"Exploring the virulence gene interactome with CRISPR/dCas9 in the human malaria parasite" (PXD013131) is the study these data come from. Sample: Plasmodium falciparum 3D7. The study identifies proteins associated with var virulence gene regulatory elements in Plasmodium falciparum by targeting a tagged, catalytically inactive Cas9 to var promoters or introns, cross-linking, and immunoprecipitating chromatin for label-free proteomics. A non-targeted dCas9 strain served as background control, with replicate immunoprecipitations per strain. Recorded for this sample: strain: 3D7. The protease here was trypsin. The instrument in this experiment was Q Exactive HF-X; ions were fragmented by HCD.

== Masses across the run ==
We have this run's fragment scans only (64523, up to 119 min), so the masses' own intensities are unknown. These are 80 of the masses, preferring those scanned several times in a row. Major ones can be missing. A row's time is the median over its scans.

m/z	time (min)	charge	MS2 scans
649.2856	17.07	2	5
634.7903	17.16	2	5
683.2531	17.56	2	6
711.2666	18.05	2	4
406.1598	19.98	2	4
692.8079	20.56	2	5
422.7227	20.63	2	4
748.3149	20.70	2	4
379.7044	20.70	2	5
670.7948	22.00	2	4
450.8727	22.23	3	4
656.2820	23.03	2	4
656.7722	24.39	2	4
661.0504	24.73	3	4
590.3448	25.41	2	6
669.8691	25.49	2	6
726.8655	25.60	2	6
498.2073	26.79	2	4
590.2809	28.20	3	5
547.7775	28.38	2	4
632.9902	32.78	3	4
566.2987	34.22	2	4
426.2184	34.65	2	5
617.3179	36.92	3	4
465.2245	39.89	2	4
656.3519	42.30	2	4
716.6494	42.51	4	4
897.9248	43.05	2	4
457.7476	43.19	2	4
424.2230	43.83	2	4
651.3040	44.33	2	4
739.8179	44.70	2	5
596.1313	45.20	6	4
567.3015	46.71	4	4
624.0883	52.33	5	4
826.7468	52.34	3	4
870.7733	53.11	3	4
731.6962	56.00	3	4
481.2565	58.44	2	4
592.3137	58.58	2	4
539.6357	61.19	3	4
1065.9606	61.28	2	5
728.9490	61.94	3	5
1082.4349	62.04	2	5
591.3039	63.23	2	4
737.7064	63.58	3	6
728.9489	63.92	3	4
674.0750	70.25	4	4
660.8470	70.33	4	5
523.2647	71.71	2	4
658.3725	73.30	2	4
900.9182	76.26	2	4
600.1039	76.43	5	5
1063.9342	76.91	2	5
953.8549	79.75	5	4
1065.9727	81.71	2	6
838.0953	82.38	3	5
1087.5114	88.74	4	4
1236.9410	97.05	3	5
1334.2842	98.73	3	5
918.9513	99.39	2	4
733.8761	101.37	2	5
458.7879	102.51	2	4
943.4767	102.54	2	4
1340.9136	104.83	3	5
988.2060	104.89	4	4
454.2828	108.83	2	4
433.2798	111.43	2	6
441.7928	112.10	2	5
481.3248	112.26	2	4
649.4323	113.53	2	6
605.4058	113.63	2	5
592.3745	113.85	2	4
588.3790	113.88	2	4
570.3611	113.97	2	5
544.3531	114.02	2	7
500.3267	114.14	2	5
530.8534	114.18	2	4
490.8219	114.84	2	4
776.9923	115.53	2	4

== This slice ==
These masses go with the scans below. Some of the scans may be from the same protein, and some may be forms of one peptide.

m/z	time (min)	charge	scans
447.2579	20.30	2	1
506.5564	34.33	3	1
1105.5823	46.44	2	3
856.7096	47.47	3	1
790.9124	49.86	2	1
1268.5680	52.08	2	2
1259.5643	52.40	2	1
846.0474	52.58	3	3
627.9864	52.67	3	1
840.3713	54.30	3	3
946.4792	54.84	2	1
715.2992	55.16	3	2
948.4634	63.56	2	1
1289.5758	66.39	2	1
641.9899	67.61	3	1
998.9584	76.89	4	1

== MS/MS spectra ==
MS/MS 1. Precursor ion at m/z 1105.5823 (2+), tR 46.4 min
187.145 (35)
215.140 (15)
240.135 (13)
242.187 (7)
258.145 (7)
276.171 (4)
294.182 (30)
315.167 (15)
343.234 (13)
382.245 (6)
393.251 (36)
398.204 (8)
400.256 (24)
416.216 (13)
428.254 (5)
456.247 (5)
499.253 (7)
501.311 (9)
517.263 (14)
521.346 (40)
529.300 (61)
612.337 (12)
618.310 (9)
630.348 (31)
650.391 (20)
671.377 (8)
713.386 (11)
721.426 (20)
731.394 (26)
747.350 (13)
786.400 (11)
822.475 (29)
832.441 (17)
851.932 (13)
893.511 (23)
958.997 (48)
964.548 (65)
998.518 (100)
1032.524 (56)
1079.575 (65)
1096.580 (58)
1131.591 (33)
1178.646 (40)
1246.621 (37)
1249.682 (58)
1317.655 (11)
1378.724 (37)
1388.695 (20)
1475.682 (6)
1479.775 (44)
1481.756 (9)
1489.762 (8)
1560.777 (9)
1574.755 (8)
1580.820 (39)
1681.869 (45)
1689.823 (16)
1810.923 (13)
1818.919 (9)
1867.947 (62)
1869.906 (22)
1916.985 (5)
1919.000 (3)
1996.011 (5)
ID: TLKGETTTEAVDAATAEKVFK
Reliability: 99%
Source protein: Immunoglobulin G-binding protein G (spg, P06654, Streptococcus sp.), a common contaminant
Ion assignments: a(2) at 187.145, b(2) at 215.140, int(EK-H2O) at 240.135, int(LK) at 242.187, int(EK) at 258.145, y(2)-H2O at 276.171, y(2) at 294.182, int(KGE) at 315.167, b(3) at 343.234, b(4)-H2O at 382.245, y(3) at 393.251, b(4) at 400.256, int(KGET) at 416.216, int(LKGE) at 428.254, y(4) at 521.346, b(5) at 529.300, b(6)-H2O at 612.337, b(6) at 630.348, y(5) at 650.391, b(7)-H2O at 713.386, y(6) at 721.426, b(7) at 731.394, y(7) at 822.475, b(8) at 832.441, y(8) at 893.511, b(19)++ at 958.997, y(9) at 964.548, y(19)++ at 998.518, b(10) at 1032.524, y(10) at 1079.575, precursor-H2O++ at 1096.580, b(11) at 1131.591, y(11) at 1178.646, b(12) at 1246.621, y(12) at 1249.682, b(13) at 1317.655, y(13) at 1378.724, b(14) at 1388.695, y(14) at 1479.775, b(16) at 1560.777, y(15) at 1580.820, y(16) at 1681.869, b(17) at 1689.823, y(17) at 1810.923, y(18) at 1867.947, b(19) at 1916.985, y(19) at 1996.011

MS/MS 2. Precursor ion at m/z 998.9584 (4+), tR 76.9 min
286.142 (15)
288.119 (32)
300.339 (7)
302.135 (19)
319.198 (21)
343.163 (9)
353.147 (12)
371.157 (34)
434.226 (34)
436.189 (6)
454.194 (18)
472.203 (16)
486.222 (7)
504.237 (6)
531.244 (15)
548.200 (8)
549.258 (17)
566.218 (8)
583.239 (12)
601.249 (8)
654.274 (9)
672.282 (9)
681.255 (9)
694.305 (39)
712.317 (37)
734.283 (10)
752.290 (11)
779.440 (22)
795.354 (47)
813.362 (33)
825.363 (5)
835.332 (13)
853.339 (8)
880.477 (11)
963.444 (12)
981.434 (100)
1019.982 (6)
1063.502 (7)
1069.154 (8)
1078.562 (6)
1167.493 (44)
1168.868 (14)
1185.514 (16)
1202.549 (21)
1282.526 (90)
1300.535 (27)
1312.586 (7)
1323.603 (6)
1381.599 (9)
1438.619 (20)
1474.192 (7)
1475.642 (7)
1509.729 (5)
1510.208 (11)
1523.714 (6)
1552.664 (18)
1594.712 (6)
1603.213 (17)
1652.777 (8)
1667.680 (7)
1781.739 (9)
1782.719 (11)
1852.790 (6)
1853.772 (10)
ID: no confident match

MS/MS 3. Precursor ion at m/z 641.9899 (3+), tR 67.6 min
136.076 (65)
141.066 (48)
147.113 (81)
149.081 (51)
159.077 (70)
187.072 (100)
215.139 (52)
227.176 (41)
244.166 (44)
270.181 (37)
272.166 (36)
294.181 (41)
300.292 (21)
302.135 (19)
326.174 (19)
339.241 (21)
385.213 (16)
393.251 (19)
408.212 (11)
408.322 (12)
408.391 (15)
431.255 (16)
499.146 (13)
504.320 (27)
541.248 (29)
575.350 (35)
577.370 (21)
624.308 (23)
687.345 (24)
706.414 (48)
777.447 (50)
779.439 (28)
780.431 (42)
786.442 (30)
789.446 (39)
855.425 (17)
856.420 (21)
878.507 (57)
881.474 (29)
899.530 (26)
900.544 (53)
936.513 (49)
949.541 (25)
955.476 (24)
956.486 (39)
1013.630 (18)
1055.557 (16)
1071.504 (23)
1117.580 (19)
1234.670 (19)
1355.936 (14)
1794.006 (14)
ID: GETTTEAVDAATAEK(+56.03)VFK
Reliability: 90%
Source protein: Immunoglobulin G-binding protein G (spg, P06654, Streptococcus sp.), a common contaminant
Ion assignments: y(1) at 147.113, a(2) at 159.077, b(2) at 187.072, y(2) at 294.181, int(TEA) at 302.135, y(3) at 393.251, y(4) at 577.370, y(5) at 706.414, y(6) at 777.447, y(7) at 878.507, y(8) at 949.541, y(10)-H2O at 1117.580, y(11) at 1234.670

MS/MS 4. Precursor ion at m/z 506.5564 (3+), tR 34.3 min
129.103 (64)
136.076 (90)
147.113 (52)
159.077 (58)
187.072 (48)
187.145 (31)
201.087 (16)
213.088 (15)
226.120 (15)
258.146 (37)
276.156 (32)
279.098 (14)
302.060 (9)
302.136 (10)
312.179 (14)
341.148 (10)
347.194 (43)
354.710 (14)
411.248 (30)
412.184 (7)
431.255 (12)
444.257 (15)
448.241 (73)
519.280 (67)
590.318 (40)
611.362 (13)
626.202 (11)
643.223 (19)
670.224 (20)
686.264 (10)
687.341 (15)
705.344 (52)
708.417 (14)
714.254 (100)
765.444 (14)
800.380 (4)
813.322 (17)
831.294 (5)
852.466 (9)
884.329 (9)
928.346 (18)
ID: GETTTEAVDAATAEK with an aluminium ion in place of three protons (+23.958 Da) (unlocalised)
Reliability: 90%
Source protein: Immunoglobulin G-binding protein G (spg, P06654, Streptococcus sp.), a common contaminant
Ion assignments: y(1)-H2O at 129.103, y(1) at 147.113, a(2) at 159.077, b(2) at 187.072, int(AE) at 201.087, y(2)-H2O at 258.146, y(2) at 276.156, int(TAE) at 302.136, y(3) at 347.194, y(4) at 448.241, y(5) at 519.280, y(6) at 590.318, b(6) at 643.223, a(7) at 686.264, y(7) at 705.344, b(7) at 714.254, b(8) at 813.322, b(9) at 928.346

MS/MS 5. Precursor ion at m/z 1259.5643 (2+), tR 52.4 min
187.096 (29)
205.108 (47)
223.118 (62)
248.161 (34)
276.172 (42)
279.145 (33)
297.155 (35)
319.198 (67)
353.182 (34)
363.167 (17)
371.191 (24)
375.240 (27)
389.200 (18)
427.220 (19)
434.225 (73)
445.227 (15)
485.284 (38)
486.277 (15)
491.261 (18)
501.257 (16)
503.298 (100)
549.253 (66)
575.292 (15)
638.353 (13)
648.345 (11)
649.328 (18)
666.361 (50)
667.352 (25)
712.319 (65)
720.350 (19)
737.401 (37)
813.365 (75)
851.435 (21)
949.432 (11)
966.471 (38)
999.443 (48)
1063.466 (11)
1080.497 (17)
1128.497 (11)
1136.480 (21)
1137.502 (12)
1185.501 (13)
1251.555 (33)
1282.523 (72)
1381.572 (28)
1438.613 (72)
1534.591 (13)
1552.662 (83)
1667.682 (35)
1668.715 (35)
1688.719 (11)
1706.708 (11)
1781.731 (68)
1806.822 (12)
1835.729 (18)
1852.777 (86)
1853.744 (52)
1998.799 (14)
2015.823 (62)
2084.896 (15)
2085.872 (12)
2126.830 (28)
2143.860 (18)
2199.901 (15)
ID: VFKQYANDNGVD(-18.01)GEWTYDDATK
Reliability: 90%
Source protein: Immunoglobulin G-binding protein G (spg, P06654, Streptococcus sp.), a common contaminant
Ion assignments: y(2) at 248.161, int(FK) at 276.172, y(3) at 319.198, int(QYA) at 363.167, b(3) at 375.240, y(4) at 434.225, b(4)-H2O at 485.284, b(4)-NH3 at 486.277, int(KQYA) at 491.261, b(4) at 503.298, y(5) at 549.253, b(5)-H2O at 648.345, b(5)-NH3 at 649.328, b(5) at 666.361, y(6) at 712.319, b(6) at 737.401, y(7) at 813.365, b(7) at 851.435, b(8)-NH3 at 949.432, b(8) at 966.471, y(8) at 999.443, b(9) at 1080.497, y(9) at 1128.497, y(20)++ at 1136.480, y(10) at 1185.501, y(11) at 1282.523, y(12) at 1381.572, y(13) at 1438.613, y(14) at 1552.662, y(15) at 1667.682, b(15)-NH3 at 1688.719, y(16) at 1781.731, b(16) at 1806.822, y(17)-NH3 at 1835.729, y(17) at 1852.777, y(18)-NH3 at 1998.799, y(18) at 2015.823, b(18) at 2084.896, y(19)-NH3 at 2126.830, y(19) at 2143.860, b(19) at 2199.901

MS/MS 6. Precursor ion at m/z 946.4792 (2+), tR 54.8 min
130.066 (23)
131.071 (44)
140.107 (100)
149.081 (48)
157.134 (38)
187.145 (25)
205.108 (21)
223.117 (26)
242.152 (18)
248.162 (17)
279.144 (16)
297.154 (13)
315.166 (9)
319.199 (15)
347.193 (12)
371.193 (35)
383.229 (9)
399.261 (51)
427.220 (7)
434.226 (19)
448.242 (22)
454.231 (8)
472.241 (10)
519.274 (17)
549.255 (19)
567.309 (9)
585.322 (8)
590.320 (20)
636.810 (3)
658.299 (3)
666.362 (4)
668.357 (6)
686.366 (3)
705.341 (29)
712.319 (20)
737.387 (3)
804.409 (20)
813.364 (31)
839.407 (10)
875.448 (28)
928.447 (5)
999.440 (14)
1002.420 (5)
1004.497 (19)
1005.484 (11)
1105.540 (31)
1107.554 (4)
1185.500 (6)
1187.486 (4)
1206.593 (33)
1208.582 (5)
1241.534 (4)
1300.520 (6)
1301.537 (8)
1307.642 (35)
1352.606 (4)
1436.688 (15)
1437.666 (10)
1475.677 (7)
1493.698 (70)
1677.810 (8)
Compared with scan 4, the neutral mass is about 374.30 Da heavier. The peaks in common include that scan's y(3), y(4), y(5), y(6) and y(7).
ID: TLK(+56.03)GETTTEAVDAATAEK
Reliability: 90%
Source protein: Immunoglobulin G-binding protein G (spg, P06654, Streptococcus sp.), a common contaminant
Ion assignments: a(2) at 187.145, int(K(+56.03)G) at 242.152, int(AATA) at 315.166, y(3) at 347.193, int(K(+56.03)GE) at 371.193, b(3) at 399.261, y(4) at 448.242, int(K(+56.03)GET) at 472.241, y(5) at 519.274, b(5)-H2O at 567.309, b(5) at 585.322, y(6) at 590.320, b(6)-H2O at 668.357, b(6) at 686.366, y(7) at 705.341, y(8) at 804.409, y(16)++ at 839.407, y(9) at 875.448, y(10) at 1004.497, y(11) at 1105.540, y(12) at 1206.593, y(13) at 1307.642, y(14) at 1436.688, y(15)-H2O at 1475.677, y(15) at 1493.698, y(16) at 1677.810

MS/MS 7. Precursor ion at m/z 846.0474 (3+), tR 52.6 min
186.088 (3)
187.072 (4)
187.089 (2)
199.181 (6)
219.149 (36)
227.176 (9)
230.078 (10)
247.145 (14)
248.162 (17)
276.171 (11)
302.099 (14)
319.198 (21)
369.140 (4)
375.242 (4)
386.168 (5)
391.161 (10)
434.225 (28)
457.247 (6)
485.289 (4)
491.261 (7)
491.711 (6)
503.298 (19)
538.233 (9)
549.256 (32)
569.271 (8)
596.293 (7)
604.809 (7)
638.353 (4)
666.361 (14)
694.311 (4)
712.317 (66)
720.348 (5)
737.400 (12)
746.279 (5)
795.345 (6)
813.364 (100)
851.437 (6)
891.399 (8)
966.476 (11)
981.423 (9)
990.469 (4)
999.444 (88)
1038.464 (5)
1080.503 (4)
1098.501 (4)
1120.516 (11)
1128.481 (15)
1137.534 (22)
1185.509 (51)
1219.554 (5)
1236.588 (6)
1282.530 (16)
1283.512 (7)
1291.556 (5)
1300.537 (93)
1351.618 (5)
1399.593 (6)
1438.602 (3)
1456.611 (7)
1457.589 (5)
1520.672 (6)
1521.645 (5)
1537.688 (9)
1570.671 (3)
Compared with scan 5, the neutral mass is about 18.01 Da heavier. Recurring here: that scan's y(3), y(4), y(5), y(6), y(7), y(8), y(9) and y(10). Shifted by that mass: scan 5's y(11) to 1300.537, y(12) to 1399.593, y(13) to 1456.611, y(14) to 1570.671.
ID: VFKQYANDNGVDGEWTYDDATK
Reliability: 99%
Source protein: Immunoglobulin G-binding protein G (spg, P06654, Streptococcus sp.), a common contaminant
Ion assignments: int(AN) at 186.088, int(GE) at 187.072, a(2) at 219.149, int(ND) at 230.078, b(2) at 247.145, y(2) at 248.162, int(FK) at 276.171, int(DGE) at 302.099, y(3) at 319.198, b(3) at 375.242, int(DNGV) at 386.168, y(4) at 434.225, b(4)-H2O at 485.289, int(KQYA) at 491.261, y(8)-NH3++ at 491.711, b(4) at 503.298, y(5) at 549.256, b(10)++ at 569.271, b(5) at 666.361, y(6)-H2O at 694.311, y(6) at 712.317, b(6) at 737.400, y(7)-H2O at 795.345, y(7) at 813.364, b(7) at 851.437, b(8) at 966.476, y(8)-H2O at 981.423, y(8) at 999.444, b(9) at 1080.503, b(10)-NH3 at 1120.516, y(9) at 1128.481, b(10) at 1137.534, y(10) at 1185.509, y(11)-H2O at 1282.530, y(11)-NH3 at 1283.512, y(11) at 1300.537, b(12) at 1351.618, y(12) at 1399.593, y(13)-H2O at 1438.602, y(13) at 1456.611, b(14)-NH3 at 1520.672, b(14) at 1537.688, y(14) at 1570.671

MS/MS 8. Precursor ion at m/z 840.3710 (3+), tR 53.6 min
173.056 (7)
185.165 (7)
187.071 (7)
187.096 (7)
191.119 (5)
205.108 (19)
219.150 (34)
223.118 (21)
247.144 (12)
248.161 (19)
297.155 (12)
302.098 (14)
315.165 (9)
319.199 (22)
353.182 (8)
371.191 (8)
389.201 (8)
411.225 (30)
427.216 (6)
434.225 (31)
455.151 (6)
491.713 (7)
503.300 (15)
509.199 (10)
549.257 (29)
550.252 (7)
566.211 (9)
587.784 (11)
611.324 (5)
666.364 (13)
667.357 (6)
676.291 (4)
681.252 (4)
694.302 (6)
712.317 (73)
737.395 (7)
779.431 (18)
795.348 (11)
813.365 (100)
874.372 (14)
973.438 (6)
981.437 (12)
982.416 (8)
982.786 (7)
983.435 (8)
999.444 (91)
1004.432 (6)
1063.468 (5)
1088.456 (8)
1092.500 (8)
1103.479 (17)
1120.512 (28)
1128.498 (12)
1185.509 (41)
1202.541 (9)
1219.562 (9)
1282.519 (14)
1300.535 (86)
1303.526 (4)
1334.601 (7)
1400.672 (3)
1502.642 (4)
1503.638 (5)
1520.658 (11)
ID: VFKQYAN(-17.03)DNGVDGEWTYDDATK
Reliability: 35%
Close rivals: VFKQYANDN(-17.03)GVDGEWTYDDATK (prob. 35%)
Source protein: Immunoglobulin G-binding protein G (spg, P06654, Streptococcus sp.), a common contaminant, if the peptide is right
Ion assignments for the leading candidate: int(DG) at 173.056, int(GE) at 187.071, a(2) at 219.150, b(2) at 247.144, y(2) at 248.161, int(DGE) at 302.098, y(3) at 319.199, y(4) at 434.225, y(8)-NH3++ at 491.713, b(4) at 503.300, y(5) at 549.257, b(5) at 666.364, y(6)-H2O at 694.302, y(6) at 712.317, b(6) at 737.395, y(7)-H2O at 795.348, y(7) at 813.365, y(8)-H2O at 981.437, y(8)-NH3 at 982.416, y(8) at 999.444, b(10)-NH3 at 1103.479, b(10) at 1120.512, y(9) at 1128.498, y(10) at 1185.509, b(11)-NH3 at 1202.541, b(11) at 1219.562, y(11)-H2O at 1282.519, y(11) at 1300.535, b(12) at 1334.601, b(14)-H2O at 1502.642, b(14)-NH3 at 1503.638, b(14) at 1520.658

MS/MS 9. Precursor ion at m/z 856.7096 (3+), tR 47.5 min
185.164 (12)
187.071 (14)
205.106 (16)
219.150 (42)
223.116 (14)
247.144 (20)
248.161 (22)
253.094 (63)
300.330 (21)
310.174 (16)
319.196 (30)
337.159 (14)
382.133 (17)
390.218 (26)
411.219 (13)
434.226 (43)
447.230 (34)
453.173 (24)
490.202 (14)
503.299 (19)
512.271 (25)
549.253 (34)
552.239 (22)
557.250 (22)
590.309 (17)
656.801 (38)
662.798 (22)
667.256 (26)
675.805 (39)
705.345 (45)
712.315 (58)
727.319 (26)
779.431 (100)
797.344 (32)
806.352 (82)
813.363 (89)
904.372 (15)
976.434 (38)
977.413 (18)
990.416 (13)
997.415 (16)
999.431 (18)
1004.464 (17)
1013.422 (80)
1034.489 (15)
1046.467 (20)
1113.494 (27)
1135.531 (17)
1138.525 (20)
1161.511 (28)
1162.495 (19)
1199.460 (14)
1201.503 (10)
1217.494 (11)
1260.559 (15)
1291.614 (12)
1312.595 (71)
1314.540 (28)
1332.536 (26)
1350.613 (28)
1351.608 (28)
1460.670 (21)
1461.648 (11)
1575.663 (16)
ID: VFKQYANDNGVDGEW(+31.99)TYDDATK
Reliability: 30%
Source protein: Immunoglobulin G-binding protein G (spg, P06654, Streptococcus sp.), a common contaminant, if the peptide is right
Ion assignments: a(2) at 219.150, b(2) at 247.144, y(2) at 248.161, y(3) at 319.196, y(4) at 434.226, b(4) at 503.299, y(5) at 549.253, y(6) at 712.315, y(7) at 813.363, y(8)-H2O at 1013.422, y(20)++ at 1161.511, y(10) at 1217.494, y(11) at 1332.536

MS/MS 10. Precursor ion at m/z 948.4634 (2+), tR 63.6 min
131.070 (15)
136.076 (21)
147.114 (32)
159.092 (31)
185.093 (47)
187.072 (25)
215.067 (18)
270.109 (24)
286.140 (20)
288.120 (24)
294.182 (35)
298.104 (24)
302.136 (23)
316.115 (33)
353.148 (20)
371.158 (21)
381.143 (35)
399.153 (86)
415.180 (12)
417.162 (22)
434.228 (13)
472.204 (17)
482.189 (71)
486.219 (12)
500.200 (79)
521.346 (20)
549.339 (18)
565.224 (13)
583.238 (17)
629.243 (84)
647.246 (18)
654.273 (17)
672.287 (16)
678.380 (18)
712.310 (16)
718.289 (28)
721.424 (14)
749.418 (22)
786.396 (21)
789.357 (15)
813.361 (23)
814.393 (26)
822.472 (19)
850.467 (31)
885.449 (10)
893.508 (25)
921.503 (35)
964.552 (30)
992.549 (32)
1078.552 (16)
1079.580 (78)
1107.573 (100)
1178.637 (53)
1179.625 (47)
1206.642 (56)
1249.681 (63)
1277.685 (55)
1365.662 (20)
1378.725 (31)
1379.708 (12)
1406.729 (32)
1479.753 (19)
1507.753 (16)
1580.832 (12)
Compared with scan 1, this peptide measures about 314.24 Da lighter. Recurring here: scan 1's y(8), y(9), y(10), y(11), y(12), y(13), y(14) and y(15). Moved by the same mass: that scan's b(5) to 215.067 (b(2) here), b(6) to 316.115 (b(3) here), b(7) to 417.162 (b(4) here), b(10) to 718.289 (b(7) here).
ID: (+27.99)-GETTTEAVDAATAEKVFK
Reliability: 85%
Source protein: Immunoglobulin G-binding protein G (spg, P06654, Streptococcus sp.), a common contaminant
Ion assignments: y(1) at 147.114, a(2) at 187.072, b(2) at 215.067, int(AVD) at 286.140, a(3) at 288.120, y(2) at 294.182, b(3)-H2O at 298.104, int(TEA) at 302.136, b(3) at 316.115, b(4)-H2O at 399.153, b(4) at 417.162, b(5)-H2O at 500.200, y(4) at 521.346, b(6)-H2O at 629.243, b(6) at 647.246, b(7) at 718.289, y(6) at 721.424, y(7) at 822.472, y(8) at 893.508, y(9) at 964.552, y(10) at 1079.580, y(11) at 1178.637, y(12) at 1249.681, y(13) at 1378.725, y(14) at 1479.753, y(15) at 1580.832

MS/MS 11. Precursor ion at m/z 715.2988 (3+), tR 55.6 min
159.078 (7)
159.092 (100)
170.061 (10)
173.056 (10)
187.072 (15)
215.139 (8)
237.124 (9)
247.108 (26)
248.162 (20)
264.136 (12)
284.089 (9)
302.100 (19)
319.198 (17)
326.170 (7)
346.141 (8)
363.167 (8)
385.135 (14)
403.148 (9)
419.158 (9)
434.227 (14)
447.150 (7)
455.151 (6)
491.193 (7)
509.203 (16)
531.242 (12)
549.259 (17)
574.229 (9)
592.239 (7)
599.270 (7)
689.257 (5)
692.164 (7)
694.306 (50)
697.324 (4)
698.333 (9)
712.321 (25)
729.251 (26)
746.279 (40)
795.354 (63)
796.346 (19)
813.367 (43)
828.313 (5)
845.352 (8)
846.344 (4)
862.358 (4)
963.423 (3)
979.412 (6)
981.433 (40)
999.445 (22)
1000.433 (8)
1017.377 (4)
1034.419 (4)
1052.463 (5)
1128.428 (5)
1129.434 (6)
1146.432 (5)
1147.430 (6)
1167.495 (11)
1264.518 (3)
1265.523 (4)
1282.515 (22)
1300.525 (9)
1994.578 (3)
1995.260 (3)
ID: none found

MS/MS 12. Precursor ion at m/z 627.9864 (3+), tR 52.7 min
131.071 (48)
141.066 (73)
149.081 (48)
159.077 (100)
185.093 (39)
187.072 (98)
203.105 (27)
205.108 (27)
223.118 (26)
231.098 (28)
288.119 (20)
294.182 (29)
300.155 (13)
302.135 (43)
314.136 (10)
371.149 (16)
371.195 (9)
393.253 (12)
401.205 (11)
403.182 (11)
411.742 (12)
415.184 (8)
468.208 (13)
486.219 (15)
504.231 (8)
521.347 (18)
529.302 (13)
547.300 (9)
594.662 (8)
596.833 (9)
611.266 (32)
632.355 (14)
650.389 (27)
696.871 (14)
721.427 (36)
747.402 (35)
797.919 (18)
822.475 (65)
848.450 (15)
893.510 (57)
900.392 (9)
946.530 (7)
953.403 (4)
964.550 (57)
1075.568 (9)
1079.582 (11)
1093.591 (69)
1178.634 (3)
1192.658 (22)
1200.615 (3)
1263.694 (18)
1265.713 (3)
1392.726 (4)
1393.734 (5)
ID: no reliable match

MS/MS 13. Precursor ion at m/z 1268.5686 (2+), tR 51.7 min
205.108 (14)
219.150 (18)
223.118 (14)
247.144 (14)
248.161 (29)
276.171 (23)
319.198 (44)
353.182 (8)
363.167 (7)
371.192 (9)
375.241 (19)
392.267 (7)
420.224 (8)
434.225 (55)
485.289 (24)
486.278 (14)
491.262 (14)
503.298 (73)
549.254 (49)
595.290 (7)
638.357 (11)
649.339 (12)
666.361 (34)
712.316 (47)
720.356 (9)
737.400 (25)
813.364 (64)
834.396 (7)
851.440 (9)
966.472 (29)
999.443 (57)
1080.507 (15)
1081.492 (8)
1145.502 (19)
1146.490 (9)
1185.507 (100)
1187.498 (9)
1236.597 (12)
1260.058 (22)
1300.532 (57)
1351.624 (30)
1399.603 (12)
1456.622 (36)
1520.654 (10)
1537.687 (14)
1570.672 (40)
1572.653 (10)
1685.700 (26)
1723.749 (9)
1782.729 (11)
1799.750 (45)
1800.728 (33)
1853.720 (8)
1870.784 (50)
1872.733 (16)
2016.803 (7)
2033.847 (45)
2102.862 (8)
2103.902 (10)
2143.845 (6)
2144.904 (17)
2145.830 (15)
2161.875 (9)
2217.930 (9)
The same neutral mass as scan 7, in a different charge state. Recurring here: scan 7's y(6), y(7), y(8), y(10), y(11), y(12), y(13) and y(14).
ID: VFKQYANDNGVDGEWTYDDATK
Reliability: 99%
Source protein: Immunoglobulin G-binding protein G (spg, P06654, Streptococcus sp.), a common contaminant
Ion assignments: a(2) at 219.150, b(2) at 247.144, y(2) at 248.161, int(FK) at 276.171, y(3) at 319.198, int(QYA) at 363.167, b(3) at 375.241, int(KQY) at 420.224, y(4) at 434.225, b(4)-H2O at 485.289, b(4)-NH3 at 486.278, int(KQYA) at 491.262, b(4) at 503.298, y(5) at 549.254, b(5)-NH3 at 649.339, b(5) at 666.361, y(6) at 712.316, b(6) at 737.400, y(7) at 813.364, b(7) at 851.440, b(8) at 966.472, y(8) at 999.443, b(9) at 1080.507, y(20)++ at 1145.502, y(10) at 1185.507, b(11) at 1236.597, precursor-NH3++ at 1260.058, y(11) at 1300.532, b(12) at 1351.624, y(12) at 1399.603, y(13) at 1456.622, b(14)-NH3 at 1520.654, b(14) at 1537.687, y(14) at 1570.672, y(15) at 1685.700, b(15) at 1723.749, y(16)-NH3 at 1782.729, y(16) at 1799.750, y(17) at 1870.784, y(18)-NH3 at 2016.803, y(18) at 2033.847, y(19) at 2161.875, b(19) at 2217.930

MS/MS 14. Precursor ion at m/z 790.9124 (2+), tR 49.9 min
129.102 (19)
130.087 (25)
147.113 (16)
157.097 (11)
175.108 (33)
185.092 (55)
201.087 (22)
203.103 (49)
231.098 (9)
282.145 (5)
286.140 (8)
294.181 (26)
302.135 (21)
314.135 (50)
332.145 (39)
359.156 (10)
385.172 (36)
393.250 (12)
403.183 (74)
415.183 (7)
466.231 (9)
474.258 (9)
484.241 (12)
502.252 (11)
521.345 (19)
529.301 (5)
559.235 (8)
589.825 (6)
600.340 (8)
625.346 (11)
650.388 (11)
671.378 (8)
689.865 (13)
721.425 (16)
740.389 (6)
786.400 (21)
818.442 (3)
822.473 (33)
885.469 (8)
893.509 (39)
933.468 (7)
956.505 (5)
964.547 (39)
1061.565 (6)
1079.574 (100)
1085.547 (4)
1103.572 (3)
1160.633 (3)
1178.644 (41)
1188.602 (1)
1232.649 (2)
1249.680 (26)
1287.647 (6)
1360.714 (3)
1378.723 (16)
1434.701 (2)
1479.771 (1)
Compared with scan 1, this peptide measures about 629.34 Da lighter. The peaks in common include scan 1's y(7), y(8), y(9), y(10), y(11), y(12), y(13) and y(14). Shifted by that mass: scan 1's b(8) to 203.103 (b(2) here), b(10) to 403.183 (b(4) here), b(11) to 502.252 (b(5) here), b(19) to 1287.647 (b(13) here).
ID: TTEAVDAATAEKVFK
Reliability: 99%
Source protein: Immunoglobulin G-binding protein G (spg, P06654, Streptococcus sp.), a common contaminant
Ion assignments: y(1)-H2O at 129.102, y(1)-NH3 at 130.087, y(1) at 147.113, a(2) at 175.108, b(2)-H2O at 185.092, int(EA) at 201.087, b(2) at 203.103, int(TE) at 231.098, int(AVD) at 286.140, y(2) at 294.181, int(TEA) at 302.135, b(3)-H2O at 314.135, b(3) at 332.145, int(DAAT) at 359.156, b(4)-H2O at 385.172, y(3) at 393.250, b(4) at 403.183, int(EAVD) at 415.183, a(5) at 474.258, b(5)-H2O at 484.241, b(5) at 502.252, y(4) at 521.345, y(11)++ at 589.825, y(12)++ at 625.346, y(5) at 650.388, y(13)++ at 689.865, y(6) at 721.425, y(14)++ at 740.389, y(7) at 822.473, y(8) at 893.509, y(9) at 964.547, y(10)-H2O at 1061.565, y(10) at 1079.574, y(11)-H2O at 1160.633, y(11) at 1178.644, y(12)-NH3 at 1232.649, y(12) at 1249.680, b(13) at 1287.647, y(13)-H2O at 1360.714, y(13) at 1378.723, b(14) at 1434.701, y(14) at 1479.771

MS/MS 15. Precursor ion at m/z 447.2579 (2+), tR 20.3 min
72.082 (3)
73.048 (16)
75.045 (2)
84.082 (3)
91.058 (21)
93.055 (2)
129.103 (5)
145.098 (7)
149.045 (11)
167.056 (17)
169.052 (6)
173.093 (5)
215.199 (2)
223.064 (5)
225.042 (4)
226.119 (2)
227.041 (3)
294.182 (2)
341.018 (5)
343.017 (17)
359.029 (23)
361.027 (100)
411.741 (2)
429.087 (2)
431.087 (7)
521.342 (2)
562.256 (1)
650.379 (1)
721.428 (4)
Relative to scan 14, this peptide measures about 687.31 Da lighter. Recurring here: that scan's y(2), y(4) and y(6).
ID: ATAEKVFK
Reliability: 90%
Source protein: Immunoglobulin G-binding protein G (spg, P06654, Streptococcus sp.), a common contaminant
Ion assignments: imm(V) at 72.082, imm(K-NH3) at 84.082, y(1)-H2O at 129.103, a(2) at 145.098, b(2) at 173.093, b(3)-H2O at 226.119, y(2) at 294.182, y(7)++ at 411.741, y(4) at 521.342, y(6) at 721.428

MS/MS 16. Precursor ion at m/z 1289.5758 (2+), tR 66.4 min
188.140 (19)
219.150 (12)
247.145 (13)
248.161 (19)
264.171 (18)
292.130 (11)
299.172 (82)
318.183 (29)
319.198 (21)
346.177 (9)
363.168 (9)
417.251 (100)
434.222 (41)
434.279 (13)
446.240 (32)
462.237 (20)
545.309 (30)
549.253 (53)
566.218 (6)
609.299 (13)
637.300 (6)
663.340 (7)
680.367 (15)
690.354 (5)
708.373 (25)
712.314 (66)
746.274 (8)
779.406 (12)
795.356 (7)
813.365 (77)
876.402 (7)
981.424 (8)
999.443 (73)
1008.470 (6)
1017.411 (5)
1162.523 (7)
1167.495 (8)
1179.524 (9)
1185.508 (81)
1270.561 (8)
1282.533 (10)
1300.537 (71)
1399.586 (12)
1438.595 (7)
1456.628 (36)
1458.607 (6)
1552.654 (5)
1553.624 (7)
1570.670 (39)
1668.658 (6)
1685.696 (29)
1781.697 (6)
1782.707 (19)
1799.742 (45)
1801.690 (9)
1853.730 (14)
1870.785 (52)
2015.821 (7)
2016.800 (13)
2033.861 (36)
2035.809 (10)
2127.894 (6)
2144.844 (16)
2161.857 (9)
Compared with scan 13, this peptide measures about 42.01 Da heavier. Shared peaks include scan 13's y(8), y(10), y(11), y(13), y(14), y(15), y(16) and y(17). Shifted by that mass: that scan's b(3) to 417.251, b(4) to 545.309, b(5) to 708.373, b(6) to 779.406.
ID: VFK(+42.01)QYANDNGVDGEWTYDDATK
Reliability: 90%
Source protein: Immunoglobulin G-binding protein G (spg, P06654, Streptococcus sp.), a common contaminant
Ion assignments: a(2) at 219.150, b(2) at 247.145, y(2) at 248.161, int(QY) at 292.130, int(K(+42.01)Q) at 299.172, int(FK(+42.01)) at 318.183, y(3) at 319.198, int(QYA) at 363.168, b(3) at 417.251, y(4) at 434.222, int(FK(+42.01)Q) at 446.240, int(K(+42.01)QY) at 462.237, b(4) at 545.309, y(5) at 549.253, b(5) at 708.373, y(6) at 712.314, b(6) at 779.406, y(7)-H2O at 795.356, y(7) at 813.365, y(8)-H2O at 981.424, y(8) at 999.443, b(10)-NH3 at 1162.523, y(10)-H2O at 1167.495, y(10) at 1185.508, y(11)-H2O at 1282.533, y(11) at 1300.537, y(13) at 1456.628, y(14)-H2O at 1552.654, y(14) at 1570.670, y(15)-NH3 at 1668.658, y(15) at 1685.696, y(16)-NH3 at 1782.707, y(16) at 1799.742, y(17) at 1870.785, y(18)-H2O at 2015.821, y(18)-NH3 at 2016.800, b(18)-NH3 at 2127.894

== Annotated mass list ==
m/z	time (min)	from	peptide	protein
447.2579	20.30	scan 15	ATAEKVFK	spg of Streptococcus sp., a contaminant
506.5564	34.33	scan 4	GETTTEAVDAATAEK plus an aluminium ion in place of three protons (+23.958 Da), site not determined	spg of Streptococcus sp., a contaminant
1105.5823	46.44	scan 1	TLKGETTTEAVDAATAEKVFK	spg of Streptococcus sp., a contaminant
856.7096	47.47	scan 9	VFKQYANDNGVDGEW(+31.99)TYDDATK (only a guess)	spg of Streptococcus sp., a contaminant, if the peptide is right
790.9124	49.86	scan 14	TTEAVDAATAEKVFK	spg of Streptococcus sp., a contaminant
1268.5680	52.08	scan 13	VFKQYANDNGVDGEWTYDDATK	spg of Streptococcus sp., a contaminant
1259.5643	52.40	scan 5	VFKQYANDNGVD(-18.01)GEWTYDDATK	spg of Streptococcus sp., a contaminant
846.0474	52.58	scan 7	VFKQYANDNGVDGEWTYDDATK	spg of Streptococcus sp., a contaminant
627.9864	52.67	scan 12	unknown	-
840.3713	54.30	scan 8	VFKQYAN(-17.03)DNGVDGEWTYDDATK (only a guess)	spg of Streptococcus sp., a contaminant, if the peptide is right
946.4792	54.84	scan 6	TLK(+56.03)GETTTEAVDAATAEK	spg of Streptococcus sp., a contaminant
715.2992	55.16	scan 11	unknown	-
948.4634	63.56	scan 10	(+27.99)-GETTTEAVDAATAEKVFK	spg of Streptococcus sp., a contaminant
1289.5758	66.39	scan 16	VFK(+42.01)QYANDNGVDGEWTYDDATK	spg of Streptococcus sp., a contaminant
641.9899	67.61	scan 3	GETTTEAVDAATAEK(+56.03)VFK	spg of Streptococcus sp., a contaminant
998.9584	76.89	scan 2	unknown	-

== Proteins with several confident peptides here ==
- Scans 1, 3, 4, 5, 6, 7, 10, 13, 14, 15 and 16: 7 peptides of Immunoglobulin G-binding protein G (spg, P06654, Streptococcus sp.), a common contaminant. These scans cover residues 237-276 of its 448 residues. Scans 8 and 9 may belong here too.